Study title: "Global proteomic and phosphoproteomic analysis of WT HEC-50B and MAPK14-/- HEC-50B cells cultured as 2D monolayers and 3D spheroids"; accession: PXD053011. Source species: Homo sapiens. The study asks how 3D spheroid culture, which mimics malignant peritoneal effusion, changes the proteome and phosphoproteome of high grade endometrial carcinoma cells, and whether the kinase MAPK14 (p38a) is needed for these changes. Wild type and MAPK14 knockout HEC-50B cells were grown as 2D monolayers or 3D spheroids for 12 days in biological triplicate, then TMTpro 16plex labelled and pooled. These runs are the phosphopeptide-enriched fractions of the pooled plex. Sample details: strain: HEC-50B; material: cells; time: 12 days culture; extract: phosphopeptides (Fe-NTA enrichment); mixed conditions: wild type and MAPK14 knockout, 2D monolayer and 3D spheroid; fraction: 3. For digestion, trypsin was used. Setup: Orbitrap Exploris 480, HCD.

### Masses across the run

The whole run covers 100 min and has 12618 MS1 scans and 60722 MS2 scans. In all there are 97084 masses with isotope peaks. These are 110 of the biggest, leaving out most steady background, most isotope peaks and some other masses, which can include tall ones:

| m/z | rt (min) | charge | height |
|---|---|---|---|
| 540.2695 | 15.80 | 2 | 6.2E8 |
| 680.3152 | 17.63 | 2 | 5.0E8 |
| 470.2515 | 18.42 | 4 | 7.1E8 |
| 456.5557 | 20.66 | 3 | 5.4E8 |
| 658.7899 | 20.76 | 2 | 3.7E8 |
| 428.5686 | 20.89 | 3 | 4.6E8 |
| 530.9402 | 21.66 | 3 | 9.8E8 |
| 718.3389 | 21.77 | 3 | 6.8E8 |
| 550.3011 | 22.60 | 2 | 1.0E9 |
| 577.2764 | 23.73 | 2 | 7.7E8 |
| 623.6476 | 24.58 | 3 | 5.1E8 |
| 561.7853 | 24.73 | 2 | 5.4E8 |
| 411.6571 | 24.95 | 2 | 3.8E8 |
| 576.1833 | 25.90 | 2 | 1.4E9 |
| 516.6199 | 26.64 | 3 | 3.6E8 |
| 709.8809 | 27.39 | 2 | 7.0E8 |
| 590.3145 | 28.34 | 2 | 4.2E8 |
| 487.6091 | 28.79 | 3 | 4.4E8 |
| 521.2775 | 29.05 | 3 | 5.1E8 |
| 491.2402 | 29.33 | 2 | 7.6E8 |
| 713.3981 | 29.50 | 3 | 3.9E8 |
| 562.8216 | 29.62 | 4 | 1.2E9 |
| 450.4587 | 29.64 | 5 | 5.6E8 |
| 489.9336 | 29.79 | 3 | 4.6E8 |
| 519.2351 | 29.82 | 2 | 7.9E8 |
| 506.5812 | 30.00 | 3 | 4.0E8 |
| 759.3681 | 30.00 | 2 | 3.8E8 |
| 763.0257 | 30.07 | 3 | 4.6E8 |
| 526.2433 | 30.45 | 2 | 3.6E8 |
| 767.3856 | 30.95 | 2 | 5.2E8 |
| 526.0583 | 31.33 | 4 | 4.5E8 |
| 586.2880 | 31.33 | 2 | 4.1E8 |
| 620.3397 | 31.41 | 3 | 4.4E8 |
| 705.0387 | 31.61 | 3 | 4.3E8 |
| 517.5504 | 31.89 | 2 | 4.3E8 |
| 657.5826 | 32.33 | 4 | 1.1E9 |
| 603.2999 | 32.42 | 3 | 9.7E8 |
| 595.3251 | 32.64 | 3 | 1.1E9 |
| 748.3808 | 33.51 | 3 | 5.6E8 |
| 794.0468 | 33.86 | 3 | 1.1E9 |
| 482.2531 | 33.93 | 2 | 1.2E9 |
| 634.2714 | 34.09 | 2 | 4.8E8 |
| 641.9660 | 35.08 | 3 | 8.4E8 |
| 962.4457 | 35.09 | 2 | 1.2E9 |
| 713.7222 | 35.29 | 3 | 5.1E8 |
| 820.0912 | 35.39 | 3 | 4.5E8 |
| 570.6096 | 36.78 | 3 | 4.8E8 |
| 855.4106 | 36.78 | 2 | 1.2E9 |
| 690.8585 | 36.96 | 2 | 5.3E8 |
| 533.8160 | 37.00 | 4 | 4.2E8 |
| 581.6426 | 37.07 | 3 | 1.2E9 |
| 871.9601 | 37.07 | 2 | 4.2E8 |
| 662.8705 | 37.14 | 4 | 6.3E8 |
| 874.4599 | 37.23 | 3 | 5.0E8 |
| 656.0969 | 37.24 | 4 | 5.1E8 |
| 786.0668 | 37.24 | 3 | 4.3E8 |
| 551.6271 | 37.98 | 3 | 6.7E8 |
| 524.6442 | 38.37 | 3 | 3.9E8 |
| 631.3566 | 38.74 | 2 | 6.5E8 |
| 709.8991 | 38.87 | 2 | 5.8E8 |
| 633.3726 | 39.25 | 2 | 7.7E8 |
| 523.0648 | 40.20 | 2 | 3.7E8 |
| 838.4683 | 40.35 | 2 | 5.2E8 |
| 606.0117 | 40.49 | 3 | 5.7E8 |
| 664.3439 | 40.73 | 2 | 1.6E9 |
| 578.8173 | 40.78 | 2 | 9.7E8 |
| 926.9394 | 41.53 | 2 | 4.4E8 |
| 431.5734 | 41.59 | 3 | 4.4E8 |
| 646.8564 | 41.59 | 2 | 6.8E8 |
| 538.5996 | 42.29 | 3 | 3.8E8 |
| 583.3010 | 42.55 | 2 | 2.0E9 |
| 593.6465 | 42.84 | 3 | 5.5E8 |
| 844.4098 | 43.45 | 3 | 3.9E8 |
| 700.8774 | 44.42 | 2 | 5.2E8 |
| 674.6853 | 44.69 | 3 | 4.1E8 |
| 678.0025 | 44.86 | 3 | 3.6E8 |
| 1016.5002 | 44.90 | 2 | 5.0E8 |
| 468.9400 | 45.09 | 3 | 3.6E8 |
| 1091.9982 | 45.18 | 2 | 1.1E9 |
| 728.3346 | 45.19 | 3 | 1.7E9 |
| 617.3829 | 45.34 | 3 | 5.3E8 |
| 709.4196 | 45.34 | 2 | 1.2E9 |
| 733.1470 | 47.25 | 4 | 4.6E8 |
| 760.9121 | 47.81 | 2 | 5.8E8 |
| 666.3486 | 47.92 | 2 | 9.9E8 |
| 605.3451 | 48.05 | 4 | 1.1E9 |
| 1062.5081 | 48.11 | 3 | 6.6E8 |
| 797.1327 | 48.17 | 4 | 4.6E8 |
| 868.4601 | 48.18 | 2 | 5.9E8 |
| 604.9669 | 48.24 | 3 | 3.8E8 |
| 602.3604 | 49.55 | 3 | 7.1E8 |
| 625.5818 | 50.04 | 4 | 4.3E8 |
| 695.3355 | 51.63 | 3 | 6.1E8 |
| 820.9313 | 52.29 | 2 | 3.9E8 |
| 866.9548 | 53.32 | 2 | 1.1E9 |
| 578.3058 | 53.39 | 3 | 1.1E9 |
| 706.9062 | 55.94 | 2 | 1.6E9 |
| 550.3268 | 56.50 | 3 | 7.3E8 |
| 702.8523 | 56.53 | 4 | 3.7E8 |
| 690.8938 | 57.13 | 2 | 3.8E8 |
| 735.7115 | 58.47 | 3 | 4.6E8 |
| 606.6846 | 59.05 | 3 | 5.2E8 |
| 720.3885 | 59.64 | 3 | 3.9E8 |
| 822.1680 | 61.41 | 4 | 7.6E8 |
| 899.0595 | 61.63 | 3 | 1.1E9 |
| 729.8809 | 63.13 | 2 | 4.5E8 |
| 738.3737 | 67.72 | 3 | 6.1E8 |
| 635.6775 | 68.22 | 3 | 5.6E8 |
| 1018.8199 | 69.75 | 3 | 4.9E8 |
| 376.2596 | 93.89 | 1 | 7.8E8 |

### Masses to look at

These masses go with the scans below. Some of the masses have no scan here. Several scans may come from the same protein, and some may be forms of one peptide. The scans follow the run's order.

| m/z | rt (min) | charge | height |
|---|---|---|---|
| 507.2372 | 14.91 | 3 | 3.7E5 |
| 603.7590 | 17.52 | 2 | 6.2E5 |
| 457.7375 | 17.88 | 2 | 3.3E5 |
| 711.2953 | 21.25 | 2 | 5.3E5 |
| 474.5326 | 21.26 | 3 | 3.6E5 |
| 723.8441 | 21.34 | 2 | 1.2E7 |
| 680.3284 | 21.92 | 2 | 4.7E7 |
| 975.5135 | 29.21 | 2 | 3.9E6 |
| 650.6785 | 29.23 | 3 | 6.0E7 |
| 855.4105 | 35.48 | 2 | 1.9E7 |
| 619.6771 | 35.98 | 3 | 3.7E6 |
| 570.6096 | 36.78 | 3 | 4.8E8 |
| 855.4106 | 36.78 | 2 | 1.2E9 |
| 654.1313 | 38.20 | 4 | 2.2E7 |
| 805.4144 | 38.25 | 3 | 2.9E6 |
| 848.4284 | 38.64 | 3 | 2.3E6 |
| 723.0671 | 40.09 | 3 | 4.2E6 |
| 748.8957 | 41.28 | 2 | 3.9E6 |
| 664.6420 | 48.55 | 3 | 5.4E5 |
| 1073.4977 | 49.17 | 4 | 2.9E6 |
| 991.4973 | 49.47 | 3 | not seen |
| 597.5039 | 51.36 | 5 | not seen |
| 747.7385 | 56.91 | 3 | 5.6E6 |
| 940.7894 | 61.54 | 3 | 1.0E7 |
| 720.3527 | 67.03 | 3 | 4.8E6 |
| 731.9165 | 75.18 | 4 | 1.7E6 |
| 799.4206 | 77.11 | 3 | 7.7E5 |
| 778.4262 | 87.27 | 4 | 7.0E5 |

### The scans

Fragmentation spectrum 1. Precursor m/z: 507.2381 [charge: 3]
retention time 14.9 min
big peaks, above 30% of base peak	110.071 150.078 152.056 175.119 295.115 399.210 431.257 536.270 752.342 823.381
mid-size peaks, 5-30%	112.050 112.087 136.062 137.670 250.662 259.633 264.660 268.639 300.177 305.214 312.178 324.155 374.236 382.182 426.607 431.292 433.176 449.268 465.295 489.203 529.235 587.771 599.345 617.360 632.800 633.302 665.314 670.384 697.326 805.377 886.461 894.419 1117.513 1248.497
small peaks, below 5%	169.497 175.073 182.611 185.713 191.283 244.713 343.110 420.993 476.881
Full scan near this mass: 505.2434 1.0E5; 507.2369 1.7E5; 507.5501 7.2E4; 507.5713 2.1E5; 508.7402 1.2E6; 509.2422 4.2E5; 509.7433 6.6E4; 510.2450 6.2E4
Leading candidate: (+304.21)-S(+79.97)GPAASEHSHR, 0.99
From: Segment polarity protein dishevelled homolog DVL-3 (DVL3, Q92997)
Fragment annotation:
| m/z | ion |
|---|---|
| 431.257 | b(2)-H3PO4 |
| 536.270 | y(4) |
| 752.342 | y(6) |
| 175.119 | y(1) |
| 399.210 | y(3) |
| 823.381 | y(7) |
| 110.071 | Imm-H |
| 599.345 | b(4)-H3PO4 |
| 894.419 | y(8) |
| 529.235 | b(2) |
| 268.639 | y(4)++ |
| 665.314 | y(5) |
| 112.087 | Imm-R-NH3 |
| 312.178 | y(2) |
| 886.461 | b(7)-H3PO4 |
| 259.633 | y(4)-H2O++ |
| 305.214 | tag ion |
| 670.384 | b(5)-H3PO4 |
| 697.326 | b(4) |
| 324.155 | y(5)-H2O++ |
| 382.182 | y(3)-NH3 |
| 805.377 | y(7)-H2O |

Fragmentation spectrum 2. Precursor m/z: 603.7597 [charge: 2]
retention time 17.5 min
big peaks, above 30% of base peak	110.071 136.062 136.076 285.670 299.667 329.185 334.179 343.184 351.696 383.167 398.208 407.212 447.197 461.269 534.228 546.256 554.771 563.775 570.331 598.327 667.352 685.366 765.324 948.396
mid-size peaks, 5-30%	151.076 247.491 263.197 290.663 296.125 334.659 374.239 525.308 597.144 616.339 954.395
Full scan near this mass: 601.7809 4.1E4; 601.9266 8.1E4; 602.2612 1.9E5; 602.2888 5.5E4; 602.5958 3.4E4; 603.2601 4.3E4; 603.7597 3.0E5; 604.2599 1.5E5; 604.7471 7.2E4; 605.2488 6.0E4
Leading candidate: (+304.21)-S(+79.97)SHSQYN, 0.80; else (+304.21)-SS(+79.97)HSQYN, 0.15
From: Protein CDV3 homolog (CDV3, Q9UKY7)
Fragment annotation, assuming the first:
| m/z | ion |
|---|---|
| 461.269 | b(2)-H3PO4 |
| 110.071 | Imm-H |
| 343.184 | b(4)-H3PO4++ |
| 554.771 | precursor-H3PO4++ |
| 136.076 | Imm-Y |
| 383.167 | b(4)-H2O++ |
| 598.327 | b(3)-H3PO4 |
| 407.212 | b(5)-H3PO4++ |
| 447.197 | b(5)-H2O++ |
| 765.324 | b(4)-H2O |
| 685.366 | b(4)-H3PO4 |
| 296.125 | y(2) |

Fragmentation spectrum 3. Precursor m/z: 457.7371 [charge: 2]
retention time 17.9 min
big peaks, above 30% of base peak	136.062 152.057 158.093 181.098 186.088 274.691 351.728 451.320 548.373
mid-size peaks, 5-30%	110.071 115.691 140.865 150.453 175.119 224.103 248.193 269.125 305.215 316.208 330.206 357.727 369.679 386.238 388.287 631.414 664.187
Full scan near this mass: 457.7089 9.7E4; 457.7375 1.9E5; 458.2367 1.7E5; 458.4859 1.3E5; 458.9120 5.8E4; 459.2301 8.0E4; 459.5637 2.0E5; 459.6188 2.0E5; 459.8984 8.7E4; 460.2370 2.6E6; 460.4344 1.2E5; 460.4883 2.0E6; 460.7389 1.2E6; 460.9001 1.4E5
Leading candidate: no peptide assigned

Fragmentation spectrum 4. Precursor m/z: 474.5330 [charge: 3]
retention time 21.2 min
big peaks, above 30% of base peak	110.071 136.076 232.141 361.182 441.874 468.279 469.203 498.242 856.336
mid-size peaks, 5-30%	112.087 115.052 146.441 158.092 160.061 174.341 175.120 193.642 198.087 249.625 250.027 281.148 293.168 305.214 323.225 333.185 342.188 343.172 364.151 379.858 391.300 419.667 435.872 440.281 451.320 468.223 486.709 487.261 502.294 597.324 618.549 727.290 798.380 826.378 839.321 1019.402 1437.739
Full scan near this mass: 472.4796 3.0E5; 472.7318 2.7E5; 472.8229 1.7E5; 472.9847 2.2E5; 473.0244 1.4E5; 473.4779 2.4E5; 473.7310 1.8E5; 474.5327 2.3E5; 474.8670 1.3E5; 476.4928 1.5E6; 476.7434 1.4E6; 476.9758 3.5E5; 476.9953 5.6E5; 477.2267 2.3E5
Leading candidate: (+304.21)-YES(+79.97)C(+57.02)HEGR, 0.99
From: TNF receptor-associated factor 2 (TRAF2, Q12933)
Fragment annotation:
| m/z | ion |
|---|---|
| 110.071 | Imm-H |
| 361.182 | y(3) |
| 856.336 | y(7)-H3PO4 |
| 468.279 | b(1) |
| 498.242 | y(4) |
| 441.874 | precursor-H3PO4+++ |
| 232.141 | y(2) |
| 136.076 | Imm-Y |
| 826.378 | b(4)-H3PO4 |
| 175.120 | y(1) |
| 305.214 | tag ion |
| 727.290 | y(6)-H3PO4 |
| 249.625 | y(4)++ |
| 112.087 | Imm-R-NH3 |
| 158.092 | y(1)-NH3 |
| 364.151 | y(6)-H3PO4++ |
| 343.172 | y(3)-H2O |
| 440.281 | a(1) |
| 597.324 | b(2) |

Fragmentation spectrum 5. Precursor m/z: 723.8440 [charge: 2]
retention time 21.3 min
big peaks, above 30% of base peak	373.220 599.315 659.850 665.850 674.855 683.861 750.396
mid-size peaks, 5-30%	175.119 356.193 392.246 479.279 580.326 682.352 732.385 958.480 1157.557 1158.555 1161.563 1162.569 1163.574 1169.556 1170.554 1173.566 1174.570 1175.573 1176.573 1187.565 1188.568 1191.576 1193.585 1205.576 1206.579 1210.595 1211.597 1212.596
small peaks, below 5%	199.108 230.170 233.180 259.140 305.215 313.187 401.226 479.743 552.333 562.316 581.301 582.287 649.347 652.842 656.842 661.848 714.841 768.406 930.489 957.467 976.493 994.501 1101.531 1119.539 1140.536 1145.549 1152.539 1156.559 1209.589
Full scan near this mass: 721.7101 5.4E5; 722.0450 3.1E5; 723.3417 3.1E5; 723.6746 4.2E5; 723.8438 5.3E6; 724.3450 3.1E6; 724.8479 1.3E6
Leading candidate: (+304.21)-SSTST(+79.97)PEPTR, 0.90; else (+304.21)-SSTS(+79.97)TPEPTR, 0.05
From: Protein enabled homolog (ENAH, Q8N8S7)
Fragment annotation, assuming the first:
| m/z | ion |
|---|---|
| 599.315 | y(5) |
| 674.855 | precursor-H3PO4++ |
| 750.396 | b(5)-H3PO4 |
| 373.220 | y(3) |
| 356.193 | y(3)-NH3 |
| 175.119 | y(1) |
| 580.326 | b(3) |
| 392.246 | b(1) |
| 479.279 | b(2) |
| 682.352 | y(6)-H3PO4 |
| 582.287 | y(5)-NH3 |
| 562.316 | b(3)-H2O |
| 199.108 | internal PT |
| 305.215 | tag ion |
| 552.333 | a(3) |
| 976.493 | b(7)-H3PO4 |
| 581.301 | y(5)-H2O |
| 957.467 | y(9)-H3PO4 |
| 649.347 | b(4)-H2O |
| 259.140 | y(2)-NH3 |
| 714.841 | precursor-H2O++ |

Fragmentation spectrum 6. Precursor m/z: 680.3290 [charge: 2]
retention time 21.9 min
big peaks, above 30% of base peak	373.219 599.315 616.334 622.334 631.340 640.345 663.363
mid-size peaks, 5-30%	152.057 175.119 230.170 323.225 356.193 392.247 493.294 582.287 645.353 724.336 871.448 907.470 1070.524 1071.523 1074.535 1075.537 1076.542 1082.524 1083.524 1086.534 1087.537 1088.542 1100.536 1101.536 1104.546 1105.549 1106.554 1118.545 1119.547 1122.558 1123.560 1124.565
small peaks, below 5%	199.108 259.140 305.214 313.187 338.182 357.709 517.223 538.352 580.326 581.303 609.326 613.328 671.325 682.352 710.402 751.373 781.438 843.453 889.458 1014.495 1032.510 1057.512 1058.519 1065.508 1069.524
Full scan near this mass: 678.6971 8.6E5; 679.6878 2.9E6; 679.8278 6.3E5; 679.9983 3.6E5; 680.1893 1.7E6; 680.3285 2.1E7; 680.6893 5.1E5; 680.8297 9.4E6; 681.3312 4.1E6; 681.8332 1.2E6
Compared with scan 5, this peptide measures about 87.03 Da lighter. Shared peaks include scan 5's b(1), y(1), y(3) and y(5). Moved by the same mass: scan 5's b(3) to 493.294 (b(2) here).
Leading candidate: (+304.21)-STST(+79.97)PEPTR, 0.99
From: Protein enabled homolog (ENAH, Q8N8S7)
Fragment annotation:
| m/z | ion |
|---|---|
| 599.315 | y(5) |
| 631.340 | precursor-H3PO4++ |
| 663.363 | b(4)-H3PO4 |
| 373.219 | y(3) |
| 356.193 | y(3)-NH3 |
| 175.119 | y(1) |
| 493.294 | b(2) |
| 392.247 | b(1) |
| 582.287 | y(5)-NH3 |
| 580.326 | b(3) |
| 305.214 | tag ion |
| 682.352 | y(6)-H3PO4 |
| 581.303 | y(5)-H2O |
| 671.325 | precursor-H2O++ |
| 199.108 | internal PT |
| 889.458 | b(6)-H3PO4 |
| 259.140 | y(2)-NH3 |

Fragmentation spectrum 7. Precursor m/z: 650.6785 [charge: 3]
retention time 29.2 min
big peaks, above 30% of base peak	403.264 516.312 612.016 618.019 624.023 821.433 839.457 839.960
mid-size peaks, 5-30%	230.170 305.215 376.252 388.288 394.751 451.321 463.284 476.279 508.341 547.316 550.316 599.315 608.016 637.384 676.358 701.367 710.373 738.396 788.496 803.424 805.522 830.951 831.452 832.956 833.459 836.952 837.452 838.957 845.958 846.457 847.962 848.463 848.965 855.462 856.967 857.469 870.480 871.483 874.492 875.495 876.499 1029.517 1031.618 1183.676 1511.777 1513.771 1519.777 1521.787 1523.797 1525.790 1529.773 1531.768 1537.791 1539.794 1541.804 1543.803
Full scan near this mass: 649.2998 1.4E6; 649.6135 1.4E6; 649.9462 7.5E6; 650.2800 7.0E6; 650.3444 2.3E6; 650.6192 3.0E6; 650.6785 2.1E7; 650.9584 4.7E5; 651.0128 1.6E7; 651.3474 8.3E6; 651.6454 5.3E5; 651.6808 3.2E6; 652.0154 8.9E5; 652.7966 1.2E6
Leading candidate: (+304.21)-ASSTST(+79.97)PEPTRK(+304.21), 0.90
From: Protein enabled homolog (ENAH, Q8N8S7)
Fragment annotation:
| m/z | ion |
|---|---|
| 516.312 | y(6)++ |
| 821.433 | b(6)-H3PO4 |
| 618.019 | precursor-H3PO4+++ |
| 403.264 | y(4)++ |
| 376.252 | b(1) |
| 305.215 | tag ion |
| 1031.618 | y(6) |
| 394.751 | y(4)-NH3++ |
| 451.321 | y(1) |
| 788.496 | y(4)-NH3 |
| 550.316 | b(3) |
| 805.522 | y(4) |
| 463.284 | b(2) |
| 701.367 | b(11)-H3PO4++ |
| 738.396 | b(5) |

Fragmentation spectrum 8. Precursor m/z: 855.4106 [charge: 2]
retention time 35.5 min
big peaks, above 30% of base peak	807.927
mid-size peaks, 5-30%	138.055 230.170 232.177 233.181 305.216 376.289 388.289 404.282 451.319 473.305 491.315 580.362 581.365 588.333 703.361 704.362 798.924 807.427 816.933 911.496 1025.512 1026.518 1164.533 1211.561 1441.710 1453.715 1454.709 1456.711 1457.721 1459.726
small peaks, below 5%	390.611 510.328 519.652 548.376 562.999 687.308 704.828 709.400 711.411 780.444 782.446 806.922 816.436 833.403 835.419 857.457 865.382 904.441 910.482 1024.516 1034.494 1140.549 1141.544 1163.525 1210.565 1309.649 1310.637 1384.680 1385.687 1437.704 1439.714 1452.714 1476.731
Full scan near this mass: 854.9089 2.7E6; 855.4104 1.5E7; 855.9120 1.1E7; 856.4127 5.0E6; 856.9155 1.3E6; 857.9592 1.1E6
Leading candidate: (+304.21)-VS(+79.97)DDEAEEK(+304.21), 0.90
From: Heat shock protein HSP 90-alpha (HSP90AA1, P07900)
Fragment annotation:
| m/z | ion |
|---|---|
| 305.216 | tag ion |
| 404.282 | b(1) |
| 588.333 | b(3)-H3PO4 |
| 451.319 | y(1) |
| 703.361 | b(4)-H3PO4 |
| 473.305 | b(2)-H3PO4 |
| 376.289 | a(1) |
| 580.362 | y(2) |
| 1024.516 | y(6) |
| 709.400 | y(3) |
| 780.444 | y(4) |

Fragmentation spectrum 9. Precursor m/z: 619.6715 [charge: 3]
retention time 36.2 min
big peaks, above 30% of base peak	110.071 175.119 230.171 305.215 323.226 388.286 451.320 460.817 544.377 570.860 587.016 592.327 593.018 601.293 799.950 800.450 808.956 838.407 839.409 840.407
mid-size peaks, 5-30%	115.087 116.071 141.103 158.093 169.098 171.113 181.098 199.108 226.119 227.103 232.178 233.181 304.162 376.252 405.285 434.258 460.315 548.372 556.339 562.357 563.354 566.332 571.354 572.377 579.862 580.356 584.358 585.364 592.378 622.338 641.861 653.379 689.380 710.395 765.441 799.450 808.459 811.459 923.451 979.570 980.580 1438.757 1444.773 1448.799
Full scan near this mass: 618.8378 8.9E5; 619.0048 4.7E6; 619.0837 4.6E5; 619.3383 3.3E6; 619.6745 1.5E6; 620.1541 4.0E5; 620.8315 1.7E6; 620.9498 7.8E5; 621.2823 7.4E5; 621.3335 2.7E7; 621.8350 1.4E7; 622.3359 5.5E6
Leading candidate: none found

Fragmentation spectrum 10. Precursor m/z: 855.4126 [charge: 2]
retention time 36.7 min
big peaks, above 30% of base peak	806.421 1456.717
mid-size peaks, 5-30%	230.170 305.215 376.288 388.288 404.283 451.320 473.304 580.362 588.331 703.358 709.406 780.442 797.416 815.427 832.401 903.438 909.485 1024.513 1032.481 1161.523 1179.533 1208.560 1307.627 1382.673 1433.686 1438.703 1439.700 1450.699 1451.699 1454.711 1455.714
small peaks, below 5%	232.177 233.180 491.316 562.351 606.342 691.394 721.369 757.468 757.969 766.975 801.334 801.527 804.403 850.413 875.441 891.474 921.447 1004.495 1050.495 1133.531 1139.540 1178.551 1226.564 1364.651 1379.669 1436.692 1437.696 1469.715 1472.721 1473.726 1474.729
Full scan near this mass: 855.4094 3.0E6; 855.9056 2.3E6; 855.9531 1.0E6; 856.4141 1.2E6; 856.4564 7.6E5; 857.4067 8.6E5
Same precursor as scan 8. Shared peaks include that scan's b(1), y(1), y(2), y(3), y(4) and y(6).
Leading candidate: (+304.21)-VS(+79.97)DDEAEEK(+304.21), 0.99
From: Heat shock protein HSP 90-alpha (HSP90AA1, P07900)
Fragment annotation:
| m/z | ion |
|---|---|
| 806.421 | precursor-H3PO4++ |
| 451.320 | y(1) |
| 703.358 | b(4)-H3PO4 |
| 305.215 | tag ion |
| 580.362 | y(2) |
| 909.485 | y(5) |
| 588.331 | b(3)-H3PO4 |
| 404.283 | b(1) |
| 1032.481 | b(7)-H3PO4 |
| 1161.523 | b(8)-H3PO4 |
| 1024.513 | y(6) |
| 780.442 | y(4) |
| 832.401 | b(5)-H3PO4 |
| 1208.560 | y(8)-H3PO4 |
| 709.406 | y(3) |
| 903.438 | b(6)-H3PO4 |
| 376.288 | a(1) |
| 473.304 | b(2)-H3PO4 |
| 891.474 | y(5)-H2O |
| 1139.540 | y(7) |
| 691.394 | y(3)-H2O |
| 801.334 | b(4) |
| 562.351 | y(2)-H2O |

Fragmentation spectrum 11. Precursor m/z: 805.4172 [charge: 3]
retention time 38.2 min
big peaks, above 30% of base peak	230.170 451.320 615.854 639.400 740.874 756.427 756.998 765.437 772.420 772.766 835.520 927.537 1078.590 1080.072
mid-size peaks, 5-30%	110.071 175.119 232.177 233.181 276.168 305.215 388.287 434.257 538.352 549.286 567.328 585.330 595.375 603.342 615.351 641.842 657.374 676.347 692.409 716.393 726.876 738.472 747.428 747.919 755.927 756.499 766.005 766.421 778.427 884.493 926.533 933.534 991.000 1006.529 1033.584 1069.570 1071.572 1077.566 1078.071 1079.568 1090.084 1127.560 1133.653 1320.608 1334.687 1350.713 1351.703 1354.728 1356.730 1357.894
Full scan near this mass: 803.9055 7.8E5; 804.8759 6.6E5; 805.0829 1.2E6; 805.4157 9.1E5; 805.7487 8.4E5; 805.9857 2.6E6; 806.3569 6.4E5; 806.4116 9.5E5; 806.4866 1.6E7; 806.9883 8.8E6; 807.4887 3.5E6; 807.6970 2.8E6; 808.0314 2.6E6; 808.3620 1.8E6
Leading candidate: (+304.21)-EDK(+304.21)GEDS(+79.97)EPVTSK(+304.21) via the M+1 peak, 0.80; else something else, 0.20
From: Protein enabled homolog (ENAH, Q8N8S7), if the peptide is right
Fragment annotation:
| m/z | ion |
|---|---|
| 639.400 | y(3) |
| 835.520 | y(5) |
| 740.874 | b(8)-H3PO4++ |
| 772.420 | precursor-H3PO4+++ |
| 451.320 | y(1) |
| 1351.703 | b(7)-H3PO4 |
| 305.215 | tag ion |
| 549.286 | b(2) |
| 538.352 | y(2) |
| 641.842 | b(6)++ |
| 676.347 | b(7)-H3PO4++ |
| 1033.584 | y(7)-H3PO4 |
| 434.257 | b(1) |
| 1334.687 | y(10)-H3PO4 |
| 738.472 | y(4) |

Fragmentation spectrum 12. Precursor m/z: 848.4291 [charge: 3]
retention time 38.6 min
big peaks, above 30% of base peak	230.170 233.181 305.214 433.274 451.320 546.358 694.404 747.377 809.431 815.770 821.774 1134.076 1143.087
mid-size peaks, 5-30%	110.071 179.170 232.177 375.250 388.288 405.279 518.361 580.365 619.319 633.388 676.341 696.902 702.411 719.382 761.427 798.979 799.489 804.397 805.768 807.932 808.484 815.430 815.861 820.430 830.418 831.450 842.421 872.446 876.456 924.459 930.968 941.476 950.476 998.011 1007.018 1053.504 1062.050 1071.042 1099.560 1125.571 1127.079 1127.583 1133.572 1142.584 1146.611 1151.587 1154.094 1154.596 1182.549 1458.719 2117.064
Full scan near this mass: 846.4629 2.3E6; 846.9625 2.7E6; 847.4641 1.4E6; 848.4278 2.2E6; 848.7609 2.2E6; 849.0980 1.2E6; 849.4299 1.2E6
Leading candidate: (+304.21)-QISS(+79.97)EK(+304.21)EEDDNEK(+304.21), 0.98
From: Protein CDV3 homolog (CDV3, Q9UKY7)
Fragment annotation:
| m/z | ion |
|---|---|
| 815.770 | precursor-H3PO4+++ |
| 433.274 | b(1) |
| 546.358 | b(2) |
| 305.214 | tag ion |
| 451.320 | y(1) |
| 694.404 | y(3) |
| 809.431 | y(4) |
| 702.411 | b(4)-H3PO4 |
| 924.459 | y(5) |
| 1053.504 | y(6) |
| 633.388 | b(3) |
| 831.450 | b(5)-H3PO4 |
| 405.279 | a(1) |
| 580.365 | y(2) |
| 998.011 | b(12)-H3PO4++ |
| 1182.549 | y(7) |
| 518.361 | a(2) |
| 950.476 | y(11)-H3PO4++ |
| 1007.018 | y(12)-H3PO4++ |
| 876.456 | b(10)-H3PO4++ |
| 872.446 | y(9)++ |
| 696.902 | b(7)-H3PO4++ |
| 842.421 | precursor-H2O+++ |
| 807.932 | y(8)++ |
| 761.427 | b(8)-H3PO4++ |

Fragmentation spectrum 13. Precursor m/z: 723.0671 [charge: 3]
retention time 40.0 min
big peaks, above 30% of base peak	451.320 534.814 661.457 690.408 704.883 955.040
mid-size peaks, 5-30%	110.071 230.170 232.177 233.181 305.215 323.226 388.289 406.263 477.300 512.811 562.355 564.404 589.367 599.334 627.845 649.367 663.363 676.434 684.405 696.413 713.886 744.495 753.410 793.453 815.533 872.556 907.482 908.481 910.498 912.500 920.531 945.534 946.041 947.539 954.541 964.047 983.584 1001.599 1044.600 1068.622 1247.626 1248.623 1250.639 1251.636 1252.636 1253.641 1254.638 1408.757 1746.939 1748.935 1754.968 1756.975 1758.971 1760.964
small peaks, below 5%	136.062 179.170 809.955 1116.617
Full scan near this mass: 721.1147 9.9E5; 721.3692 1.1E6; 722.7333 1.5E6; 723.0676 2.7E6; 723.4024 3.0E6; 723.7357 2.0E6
Leading candidate: (+304.21)-TK(+304.21)DDEGAT(+79.97)PIK(+304.21), 0.99
From: Ubiquitin carboxyl-terminal hydrolase 34 (USP34, Q70CQ2)
Fragment annotation:
| m/z | ion |
|---|---|
| 661.457 | y(3) |
| 451.320 | y(1) |
| 704.883 | b(8)-H3PO4++ |
| 690.408 | precursor-H3PO4+++ |
| 534.814 | b(4)++ |
| 305.215 | tag ion |
| 477.300 | b(3)++ |
| 744.495 | y(4)-H3PO4 |
| 627.845 | b(6)++ |
| 564.404 | y(2) |
| 599.334 | b(5)++ |
| 663.363 | b(7)++ |
| 1408.757 | b(8)-H3PO4 |
| 1001.599 | y(7)-H3PO4 |
| 872.556 | y(6)-H3PO4 |
| 753.410 | b(9)-H3PO4++ |
| 1068.622 | b(4) |
| 406.263 | b(1) |
| 815.533 | y(5)-H3PO4 |
| 809.955 | b(10)-H3PO4++ |
| 1116.617 | y(8)-H3PO4 |

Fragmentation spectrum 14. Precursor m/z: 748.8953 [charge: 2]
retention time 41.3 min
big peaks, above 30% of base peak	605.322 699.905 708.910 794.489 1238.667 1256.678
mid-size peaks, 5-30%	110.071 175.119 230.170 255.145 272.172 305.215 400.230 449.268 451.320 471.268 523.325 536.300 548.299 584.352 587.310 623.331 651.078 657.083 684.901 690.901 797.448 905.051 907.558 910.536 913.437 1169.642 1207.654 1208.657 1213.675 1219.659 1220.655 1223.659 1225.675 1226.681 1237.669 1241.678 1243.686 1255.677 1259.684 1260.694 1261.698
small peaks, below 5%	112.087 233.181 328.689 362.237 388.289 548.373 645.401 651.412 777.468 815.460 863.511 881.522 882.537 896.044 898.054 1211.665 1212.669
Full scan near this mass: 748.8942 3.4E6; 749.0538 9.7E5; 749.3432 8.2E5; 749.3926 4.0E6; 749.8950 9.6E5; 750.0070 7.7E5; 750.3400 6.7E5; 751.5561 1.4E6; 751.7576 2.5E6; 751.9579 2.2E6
Leading candidate: (+304.21)-GSSS(+79.97)PLLAQPR, 0.95; else (+304.21)-GSS(+79.97)SPLLAQPR, 0.05
From: Rho GTPase-activating protein 39 (ARHGAP39, Q9C0H5)
Fragment annotation, assuming the first:
| m/z | ion |
|---|---|
| 794.489 | y(7) |
| 699.905 | precursor-H3PO4++ |
| 605.322 | b(4)-H3PO4 |
| 471.268 | y(4) |
| 255.145 | y(2)-NH3 |
| 272.172 | y(2) |
| 175.119 | y(1) |
| 305.215 | tag ion |
| 584.352 | y(5) |
| 400.230 | y(3) |
| 913.437 | b(6) |
| 449.268 | b(2) |
| 536.300 | b(3) |
| 523.325 | internal PLLAQ |
| 362.237 | b(1) |
| 112.087 | Imm-R-NH3 |
| 777.468 | y(7)-NH3 |
| 863.511 | y(8)-H3PO4 |
| 815.460 | b(6)-H3PO4 |

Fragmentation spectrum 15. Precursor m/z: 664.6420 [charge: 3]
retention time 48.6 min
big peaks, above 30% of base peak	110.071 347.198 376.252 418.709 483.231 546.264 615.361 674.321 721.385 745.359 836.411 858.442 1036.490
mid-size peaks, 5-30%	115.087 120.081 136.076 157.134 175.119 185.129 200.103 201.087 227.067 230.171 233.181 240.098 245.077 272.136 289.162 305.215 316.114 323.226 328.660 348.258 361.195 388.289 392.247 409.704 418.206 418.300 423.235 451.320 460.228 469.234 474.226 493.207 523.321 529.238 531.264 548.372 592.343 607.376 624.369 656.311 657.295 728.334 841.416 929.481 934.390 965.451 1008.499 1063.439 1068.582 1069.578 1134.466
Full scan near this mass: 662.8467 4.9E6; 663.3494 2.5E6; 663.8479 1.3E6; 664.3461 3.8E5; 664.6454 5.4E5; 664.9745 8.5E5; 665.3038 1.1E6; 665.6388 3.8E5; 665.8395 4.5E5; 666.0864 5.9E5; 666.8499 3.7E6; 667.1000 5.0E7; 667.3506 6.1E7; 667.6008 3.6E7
Leading candidate: (+304.21)-AFS(+79.97)EDEALAQQENR, 0.99
From: Rho GTPase-activating protein 39 (ARHGAP39, Q9C0H5)
Fragment annotation:
| m/z | ion |
|---|---|
| 745.359 | y(6) |
| 836.411 | b(5)-H3PO4 |
| 858.442 | y(7) |
| 674.321 | y(5) |
| 376.252 | b(1) |
| 721.385 | b(4)-H3PO4 |
| 546.264 | y(4) |
| 1036.490 | b(7)-H3PO4 |
| 175.119 | y(1) |
| 965.451 | b(6)-H3PO4 |
| 929.481 | y(8) |
| 305.215 | tag ion |
| 418.206 | y(3) |
| 523.321 | b(2) |
| 289.162 | y(2) |
| 657.295 | y(5)-NH3 |
| 245.077 | internal ED |
| 120.081 | Imm-F |
| 934.390 | b(5) |
| 592.343 | b(3)-H3PO4 |
| 529.238 | y(4)-NH3 |
| 157.134 | internal AL-CO |
| 728.334 | y(6)-NH3 |
| 1134.466 | b(7) |
| 656.311 | y(5)-H2O |
| 1063.439 | b(6) |
| 185.129 | internal AL |
| 328.660 | y(5)-H2O++ |
| 316.114 | internal DEA |
| 201.087 | internal EA |
| 272.136 | y(2)-NH3 |
| 200.103 | internal AQ |
| 841.416 | y(7)-NH3 |
| 227.067 | internal ED-H2O |
| 348.258 | a(1) |

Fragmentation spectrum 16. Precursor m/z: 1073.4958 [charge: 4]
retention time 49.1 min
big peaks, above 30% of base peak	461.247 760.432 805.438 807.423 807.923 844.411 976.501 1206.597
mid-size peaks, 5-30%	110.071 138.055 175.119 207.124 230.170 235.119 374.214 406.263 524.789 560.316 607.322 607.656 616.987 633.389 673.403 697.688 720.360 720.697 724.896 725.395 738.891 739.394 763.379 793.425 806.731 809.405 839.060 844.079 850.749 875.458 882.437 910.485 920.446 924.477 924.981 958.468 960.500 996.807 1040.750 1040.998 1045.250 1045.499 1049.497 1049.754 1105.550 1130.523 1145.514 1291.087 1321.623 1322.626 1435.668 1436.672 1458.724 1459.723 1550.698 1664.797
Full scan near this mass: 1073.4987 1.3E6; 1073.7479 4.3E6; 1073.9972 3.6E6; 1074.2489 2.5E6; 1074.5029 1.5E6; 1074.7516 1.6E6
Leading candidate: (+304.21)-TGGIGDSRPPSFHPHAGGGS(+79.97)QENLDNDTETDSLVSAQR, 0.99
From: Segment polarity protein dishevelled homolog DVL-3 (DVL3, Q92997)
Fragment annotation:
| m/z | ion |
|---|---|
| 807.923 | b(13)++ isotope |
| 807.423 | b(13)++ |
| 805.438 | b(6) |
| 760.432 | y(7) |
| 461.247 | y(4) |
| 976.501 | y(9) |
| 1206.597 | y(11) |
| 524.789 | b(8)++ |
| 560.316 | y(5) |
| 875.458 | y(8) |
| 924.981 | b(15)++ isotope |
| 1105.550 | y(10) |
| 1436.672 | y(13) isotope |
| 110.071 | Imm-H |
| 739.394 | b(12)++ isotope |
| 1550.698 | y(14) |
| 1435.668 | y(13) |
| 738.891 | b(12)++ |
| 235.119 | internal HP |
| 924.477 | b(15)++ |
| 1322.626 | y(12) isotope |
| 175.119 | y(1) |
| 1321.623 | y(12) |
| 673.403 | y(6) |
| 374.214 | y(3) |
| 406.263 | b(1) |
| 207.124 | internal HP-CO |
| 633.389 | b(4) |

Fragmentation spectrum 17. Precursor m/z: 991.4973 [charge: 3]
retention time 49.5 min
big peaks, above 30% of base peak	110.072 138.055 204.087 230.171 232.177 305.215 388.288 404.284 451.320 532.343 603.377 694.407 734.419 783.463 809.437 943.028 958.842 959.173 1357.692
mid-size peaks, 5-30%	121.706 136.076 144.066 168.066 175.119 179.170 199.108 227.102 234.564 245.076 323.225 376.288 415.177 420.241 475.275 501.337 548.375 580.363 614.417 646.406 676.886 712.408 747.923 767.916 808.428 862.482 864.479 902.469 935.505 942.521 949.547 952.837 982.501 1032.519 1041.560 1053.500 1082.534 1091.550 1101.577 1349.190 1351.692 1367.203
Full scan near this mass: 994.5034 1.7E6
Relative to scan 12, the neutral mass is about 429.20 Da heavier. Recurring here: that scan's y(1), y(2), y(3), y(4) and y(6). Moved by the same mass: that scan's b(1) to 862.482 (b(5) here).
Leading candidate: (+304.21)-VQAMQIS(+79.97)SEK(+304.21)EEDDNEK(+304.21), 0.65; else (+304.21)-VQAMQISS(+79.97)EK(+304.21)EEDDNEK(+304.21), 0.30
From: Protein CDV3 homolog (CDV3, Q9UKY7)
Fragment annotation, assuming the first:
| m/z | ion |
|---|---|
| 959.173 | precursor-H3PO4+++ isotope |
| 451.320 | y(1) |
| 305.215 | tag ion |
| 404.284 | b(1) |
| 603.377 | b(3) |
| 958.842 | precursor-H3PO4+++ |
| 694.407 | y(3) |
| 532.343 | b(2) |
| 809.437 | y(4) |
| 734.419 | b(4) |
| 862.482 | b(5) |
| 376.288 | a(1) |
| 1053.500 | y(6) |
| 1082.534 | b(13)++ |
| 580.363 | y(2) |

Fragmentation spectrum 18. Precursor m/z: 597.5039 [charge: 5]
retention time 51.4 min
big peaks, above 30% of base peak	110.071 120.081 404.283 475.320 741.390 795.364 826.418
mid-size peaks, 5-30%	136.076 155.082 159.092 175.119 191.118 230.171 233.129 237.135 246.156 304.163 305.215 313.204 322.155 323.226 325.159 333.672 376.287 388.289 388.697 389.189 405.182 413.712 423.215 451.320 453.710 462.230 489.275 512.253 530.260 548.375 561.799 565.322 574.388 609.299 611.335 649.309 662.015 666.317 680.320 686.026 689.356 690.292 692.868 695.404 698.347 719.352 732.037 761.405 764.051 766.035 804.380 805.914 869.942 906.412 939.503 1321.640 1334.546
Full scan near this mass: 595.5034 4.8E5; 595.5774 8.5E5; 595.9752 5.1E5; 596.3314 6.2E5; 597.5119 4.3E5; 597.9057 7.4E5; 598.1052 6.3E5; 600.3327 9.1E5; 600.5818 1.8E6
Leading candidate: (+304.21)-VAVDDSESLRC(+57.02)EELHLHAENLSR, 0.90
From: Ubiquitin carboxyl-terminal hydrolase 34 (USP34, Q70CQ2)
Fragment annotation:
| m/z | ion |
|---|---|
| 110.071 | Imm-H |
| 475.320 | b(2) |
| 404.283 | b(1) |
| 826.418 | y(7) |
| 689.356 | y(6) |
| 175.119 | y(1) |
| 305.215 | tag ion |
| 804.380 | y(13)++ |
| 413.712 | y(7)++ |
| 939.503 | y(8) |
| 489.275 | y(4) |
| 574.388 | b(3) |
| 698.347 | y(17)+++ |
| 376.287 | a(1) |

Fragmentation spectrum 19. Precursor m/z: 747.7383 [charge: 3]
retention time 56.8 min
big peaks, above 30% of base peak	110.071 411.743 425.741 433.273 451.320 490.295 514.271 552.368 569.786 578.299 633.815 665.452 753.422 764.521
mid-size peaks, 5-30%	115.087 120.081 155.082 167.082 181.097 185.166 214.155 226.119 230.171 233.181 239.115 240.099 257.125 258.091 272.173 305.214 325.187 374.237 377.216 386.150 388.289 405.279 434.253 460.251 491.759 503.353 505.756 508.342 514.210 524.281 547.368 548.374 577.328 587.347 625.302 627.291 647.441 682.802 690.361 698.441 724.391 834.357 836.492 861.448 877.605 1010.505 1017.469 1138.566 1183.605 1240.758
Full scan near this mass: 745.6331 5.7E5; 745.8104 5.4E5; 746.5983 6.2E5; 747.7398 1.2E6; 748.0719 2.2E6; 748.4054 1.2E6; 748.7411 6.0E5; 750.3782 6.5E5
Leading candidate: (+304.21)-QGPPS(+79.97)PC(+57.02)QQLVLTK(+304.21), 0.99
From: Rho GTPase-activating protein 39 (ARHGAP39, Q9C0H5)
Fragment annotation:
| m/z | ion |
|---|---|
| 665.452 | y(3) |
| 552.368 | y(2) |
| 490.295 | b(2) |
| 451.320 | y(1) |
| 764.521 | y(4) |
| 753.422 | b(5)-H3PO4 |
| 433.273 | b(1) |
| 587.347 | b(3) |
| 305.214 | tag ion |
| 877.605 | y(5) |
| 1010.505 | b(7)-H3PO4 |
| 514.210 | internal PC(+57.02)QQ |
| 258.091 | internal PC(+57.02) |
| 1138.566 | b(8)-H3PO4 |
| 386.150 | internal PC(+57.02)Q |
| 647.441 | y(3)-H2O |
| 405.279 | a(1) |
| 257.125 | internal QQ |
| 627.291 | internal PC(+57.02)QQL |
| 155.082 | internal GP |

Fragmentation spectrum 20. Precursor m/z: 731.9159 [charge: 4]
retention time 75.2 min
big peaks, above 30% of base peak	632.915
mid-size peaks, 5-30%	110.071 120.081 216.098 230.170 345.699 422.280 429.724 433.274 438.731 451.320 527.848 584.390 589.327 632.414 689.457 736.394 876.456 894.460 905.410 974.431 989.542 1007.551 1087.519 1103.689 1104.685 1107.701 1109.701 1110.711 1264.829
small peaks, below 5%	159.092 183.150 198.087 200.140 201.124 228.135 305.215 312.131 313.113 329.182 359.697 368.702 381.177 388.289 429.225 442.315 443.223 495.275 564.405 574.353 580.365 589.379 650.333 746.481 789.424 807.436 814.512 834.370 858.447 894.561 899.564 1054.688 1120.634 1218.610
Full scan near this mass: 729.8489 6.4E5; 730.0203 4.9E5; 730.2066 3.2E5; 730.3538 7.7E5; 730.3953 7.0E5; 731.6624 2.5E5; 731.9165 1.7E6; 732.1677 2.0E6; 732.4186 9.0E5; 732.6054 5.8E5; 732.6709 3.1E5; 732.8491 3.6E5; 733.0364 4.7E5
Leading candidate: (+304.21)-QS(+79.97)SFASLLNTNIPIGNK(+304.21)K(+304.21), 0.60; else (+304.21)-QSS(+79.97)FASLLNTNIPIGNK(+304.21)K(+304.21), 0.40
From: Ubiquitin carboxyl-terminal hydrolase 34 (USP34, Q70CQ2)
Fragment annotation, assuming the first:
| m/z | ion |
|---|---|
| 632.915 | y(6)++ |
| 974.431 | b(6)-H2O |
| 527.848 | y(4)++ |
| 451.320 | y(1) |
| 216.098 | internal NT |
| 120.081 | Imm-F |
| 589.327 | b(3)-H3PO4 |
| 736.394 | b(4)-H3PO4 |
| 1087.519 | b(7)-H2O |
| 433.274 | b(1) |
| 1264.829 | y(6) |
| 894.460 | b(6)-H3PO4 |
| 905.410 | b(5) |
| 1007.551 | b(7)-H3PO4 |
| 584.390 | y(5)++ |
| 689.457 | y(7)++ |
| 422.280 | y(6)+++ |
| 305.215 | tag ion |
| 746.481 | y(8)++ |
| 1054.688 | y(4) |
| 807.436 | b(5)-H3PO4 |
| 1120.634 | b(8)-H3PO4 |
| 201.124 | internal SL |
| 228.135 | internal LN |
| 1218.610 | b(8) |
| 442.315 | y(2)++ |
| 443.223 | internal LNTN |
| 814.512 | internal PIGNK(+304.21) |
| 198.087 | internal NT-H2O |
| 834.370 | b(4) |
| 329.182 | internal LNT |
| 200.140 | internal LN-CO |

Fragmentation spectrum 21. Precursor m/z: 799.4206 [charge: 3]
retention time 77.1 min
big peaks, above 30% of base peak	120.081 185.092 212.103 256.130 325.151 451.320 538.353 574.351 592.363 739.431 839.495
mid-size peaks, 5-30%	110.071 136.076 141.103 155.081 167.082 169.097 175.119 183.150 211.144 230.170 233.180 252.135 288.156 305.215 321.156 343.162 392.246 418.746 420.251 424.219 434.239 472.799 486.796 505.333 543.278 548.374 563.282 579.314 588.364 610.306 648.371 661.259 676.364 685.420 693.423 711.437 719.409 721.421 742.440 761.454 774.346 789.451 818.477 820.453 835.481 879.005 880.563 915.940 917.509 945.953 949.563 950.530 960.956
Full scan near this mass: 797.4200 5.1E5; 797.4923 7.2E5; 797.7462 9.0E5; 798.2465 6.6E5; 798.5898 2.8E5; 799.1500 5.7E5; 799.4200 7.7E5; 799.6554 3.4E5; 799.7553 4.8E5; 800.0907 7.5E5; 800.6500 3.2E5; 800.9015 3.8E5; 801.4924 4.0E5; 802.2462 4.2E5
Leading candidate: (+42.01)-AAASVTPPGS(+79.97)LELLQPGFSK(+304.21), 0.80; else (+42.01)-AAASVT(+79.97)PPGSLELLQPGFSK(+304.21), 0.10
From: TNF receptor-associated factor 2 (TRAF2, Q12933)
Fragment annotation, assuming the first:
| m/z | ion |
|---|---|
| 839.495 | y(5) |
| 325.151 | b(4)-H2O |
| 120.081 | Imm-F |
| 185.092 | b(2) |
| 451.320 | y(1) |
| 538.353 | y(2) |
| 256.130 | b(3) |
| 424.219 | b(5)-H2O |
| 155.081 | internal PG |
| 343.162 | b(4) |
| 661.259 | internal PPGS(+79.97)LE |
| 742.440 | y(4) |
| 420.251 | y(5)++ |
| 305.215 | tag ion |
| 950.530 | y(6)-NH3 |
| 685.420 | y(3) |
| 588.364 | y(8)-H2O++ |
| 543.278 | b(6) |
| 288.156 | internal SVT |
| 167.082 | b(2)-H2O |
| 252.135 | internal PPG |

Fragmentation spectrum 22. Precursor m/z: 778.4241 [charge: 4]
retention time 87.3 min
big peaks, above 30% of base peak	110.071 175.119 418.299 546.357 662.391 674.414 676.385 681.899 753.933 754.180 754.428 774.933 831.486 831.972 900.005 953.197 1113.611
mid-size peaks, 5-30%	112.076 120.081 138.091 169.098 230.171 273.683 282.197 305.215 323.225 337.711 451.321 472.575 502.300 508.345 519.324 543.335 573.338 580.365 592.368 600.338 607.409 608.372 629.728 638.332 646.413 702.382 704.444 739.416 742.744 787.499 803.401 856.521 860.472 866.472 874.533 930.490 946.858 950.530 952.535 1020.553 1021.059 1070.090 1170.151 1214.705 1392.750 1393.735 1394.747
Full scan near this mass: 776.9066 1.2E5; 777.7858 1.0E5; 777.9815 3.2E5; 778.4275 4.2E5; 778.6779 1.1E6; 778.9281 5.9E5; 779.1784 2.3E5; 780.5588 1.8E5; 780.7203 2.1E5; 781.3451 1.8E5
Leading candidate: (+304.21)-LQQLSVS(+79.97)ATHLADK(+304.21)VEEAVLDR, 0.90
From: Protein moonraker (KIAA0753, Q2KHM9)
Fragment annotation:
| m/z | ion |
|---|---|
| 774.933 | y(11)++ |
| 110.071 | Imm-H |
| 674.414 | b(3) |
| 546.357 | b(2) |
| 754.180 | precursor-H3PO4++++ isotope |
| 418.299 | b(1) |
| 175.119 | y(1) |
| 681.899 | y(9)++ |
| 900.005 | y(13)++ |
| 754.428 | precursor-H3PO4++++ 2nd isotope |
| 676.385 | b(10)-H3PO4++ |
| 753.933 | precursor-H3PO4++++ |
| 1113.611 | y(18)-H3PO4++ |
| 787.499 | b(4) |
| 874.533 | b(5) |
| 739.416 | y(10)++ |
| 950.530 | y(14)++ |
| 1070.090 | y(17)-H3PO4++ |
| 1214.705 | b(9)-H3PO4 |
| 573.338 | y(5) |
| 702.382 | y(6) |
| 930.490 | y(8) |
| 1021.059 | y(16)-H3PO4++ isotope |
| 856.521 | b(5)-H2O |
| 600.338 | y(13)+++ |
| 502.300 | y(4) |
| 305.215 | tag ion |
| 1170.151 | y(19)-H3PO4++ |
| 1020.553 | y(16)-H3PO4++ |

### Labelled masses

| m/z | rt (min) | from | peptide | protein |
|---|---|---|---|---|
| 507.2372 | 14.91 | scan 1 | (+304.21)-S(+79.97)GPAASEHSHR | DVL3 |
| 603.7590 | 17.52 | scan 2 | (+304.21)-S(+79.97)SHSQYN (site uncertain) | CDV3 |
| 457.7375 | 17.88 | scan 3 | unknown | - |
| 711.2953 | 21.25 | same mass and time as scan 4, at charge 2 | (+304.21)-YES(+79.97)C(+57.02)HEGR | TRAF2 |
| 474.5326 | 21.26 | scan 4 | (+304.21)-YES(+79.97)C(+57.02)HEGR | TRAF2 |
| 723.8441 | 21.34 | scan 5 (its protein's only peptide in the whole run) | (+304.21)-SSTST(+79.97)PEPTR (site uncertain) | ENAH (rests on one peptide) |
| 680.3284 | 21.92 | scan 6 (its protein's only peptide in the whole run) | (+304.21)-STST(+79.97)PEPTR | ENAH (rests on one peptide) |
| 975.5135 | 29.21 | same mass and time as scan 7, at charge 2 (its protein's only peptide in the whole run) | (+304.21)-ASSTST(+79.97)PEPTRK(+304.21) | ENAH (rests on one peptide) |
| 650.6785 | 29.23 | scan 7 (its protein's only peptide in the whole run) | (+304.21)-ASSTST(+79.97)PEPTRK(+304.21) | ENAH (rests on one peptide) |
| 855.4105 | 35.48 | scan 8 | (+304.21)-VS(+79.97)DDEAEEK(+304.21) | HSP90AA1 |
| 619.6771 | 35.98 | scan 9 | unknown | - |
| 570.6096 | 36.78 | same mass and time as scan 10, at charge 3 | (+304.21)-VS(+79.97)DDEAEEK(+304.21) | HSP90AA1 |
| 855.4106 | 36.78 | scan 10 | (+304.21)-VS(+79.97)DDEAEEK(+304.21) | HSP90AA1 |
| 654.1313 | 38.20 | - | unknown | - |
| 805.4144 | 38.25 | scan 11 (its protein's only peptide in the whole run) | (+304.21)-EDK(+304.21)GEDS(+79.97)EPVTSK(+304.21) via the M+1 peak (uncertain) | ENAH, if the peptide is right (rests on one peptide) |
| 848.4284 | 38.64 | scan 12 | (+304.21)-QISS(+79.97)EK(+304.21)EEDDNEK(+304.21) | CDV3 |
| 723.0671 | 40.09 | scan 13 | (+304.21)-TK(+304.21)DDEGAT(+79.97)PIK(+304.21) | USP34 |
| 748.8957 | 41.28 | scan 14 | (+304.21)-GSSS(+79.97)PLLAQPR (site uncertain) | ARHGAP39 |
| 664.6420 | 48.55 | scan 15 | (+304.21)-AFS(+79.97)EDEALAQQENR | ARHGAP39 |
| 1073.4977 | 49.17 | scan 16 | (+304.21)-TGGIGDSRPPSFHPHAGGGS(+79.97)QENLDNDTETDSLVSAQR | DVL3 |
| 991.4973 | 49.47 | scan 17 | (+304.21)-VQAMQIS(+79.97)SEK(+304.21)EEDDNEK(+304.21) (site uncertain) | CDV3 |
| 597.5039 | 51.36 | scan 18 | (+304.21)-VAVDDSESLRC(+57.02)EELHLHAENLSR | USP34 |
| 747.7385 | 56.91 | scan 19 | (+304.21)-QGPPS(+79.97)PC(+57.02)QQLVLTK(+304.21) | ARHGAP39 |
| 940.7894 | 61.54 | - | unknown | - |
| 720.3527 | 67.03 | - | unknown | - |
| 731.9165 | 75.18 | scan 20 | (+304.21)-QS(+79.97)SFASLLNTNIPIGNK(+304.21)K(+304.21) (site uncertain) | USP34 |
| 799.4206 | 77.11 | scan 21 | (+42.01)-AAASVTPPGS(+79.97)LELLQPGFSK(+304.21) (site uncertain) | TRAF2 |
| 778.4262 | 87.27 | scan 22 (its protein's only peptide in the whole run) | (+304.21)-LQQLSVS(+79.97)ATHLADK(+304.21)VEEAVLDR | KIAA0753 (rests on one peptide) |

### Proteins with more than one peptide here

- Scans 1 and 16: 2 peptides of Segment polarity protein dishevelled homolog DVL-3 (DVL3, Q92997). These scans cover residues 106-143 and 625-635 of its 716 residues.
- Scans 2, 12 and 17: 3 peptides of Protein CDV3 homolog (CDV3, Q9UKY7). These scans cover residues 100-116 and 252-258 of its 258 residues.
- Scans 4 and 21: 2 peptides of TNF receptor-associated factor 2 (TRAF2, Q12933). These scans cover residues 2-21 and 121-128 of its 501 residues.
- Scans 5, 6 and 7: 3 peptides of Protein enabled homolog (ENAH, Q8N8S7). These scans cover residues 484-495 of its 591 residues. Scan 11 may belong here too.
- Scans 13, 18 and 20: 3 peptides of Ubiquitin carboxyl-terminal hydrolase 34 (USP34, Q70CQ2). These scans cover residues 485-502, 1370-1392 and 3343-3353 of its 3546 residues.
- Scans 14, 15 and 19: 3 peptides of Rho GTPase-activating protein 39 (ARHGAP39, Q9C0H5). These scans cover residues 283-293, 362-375 and 602-615 of its 1083 residues.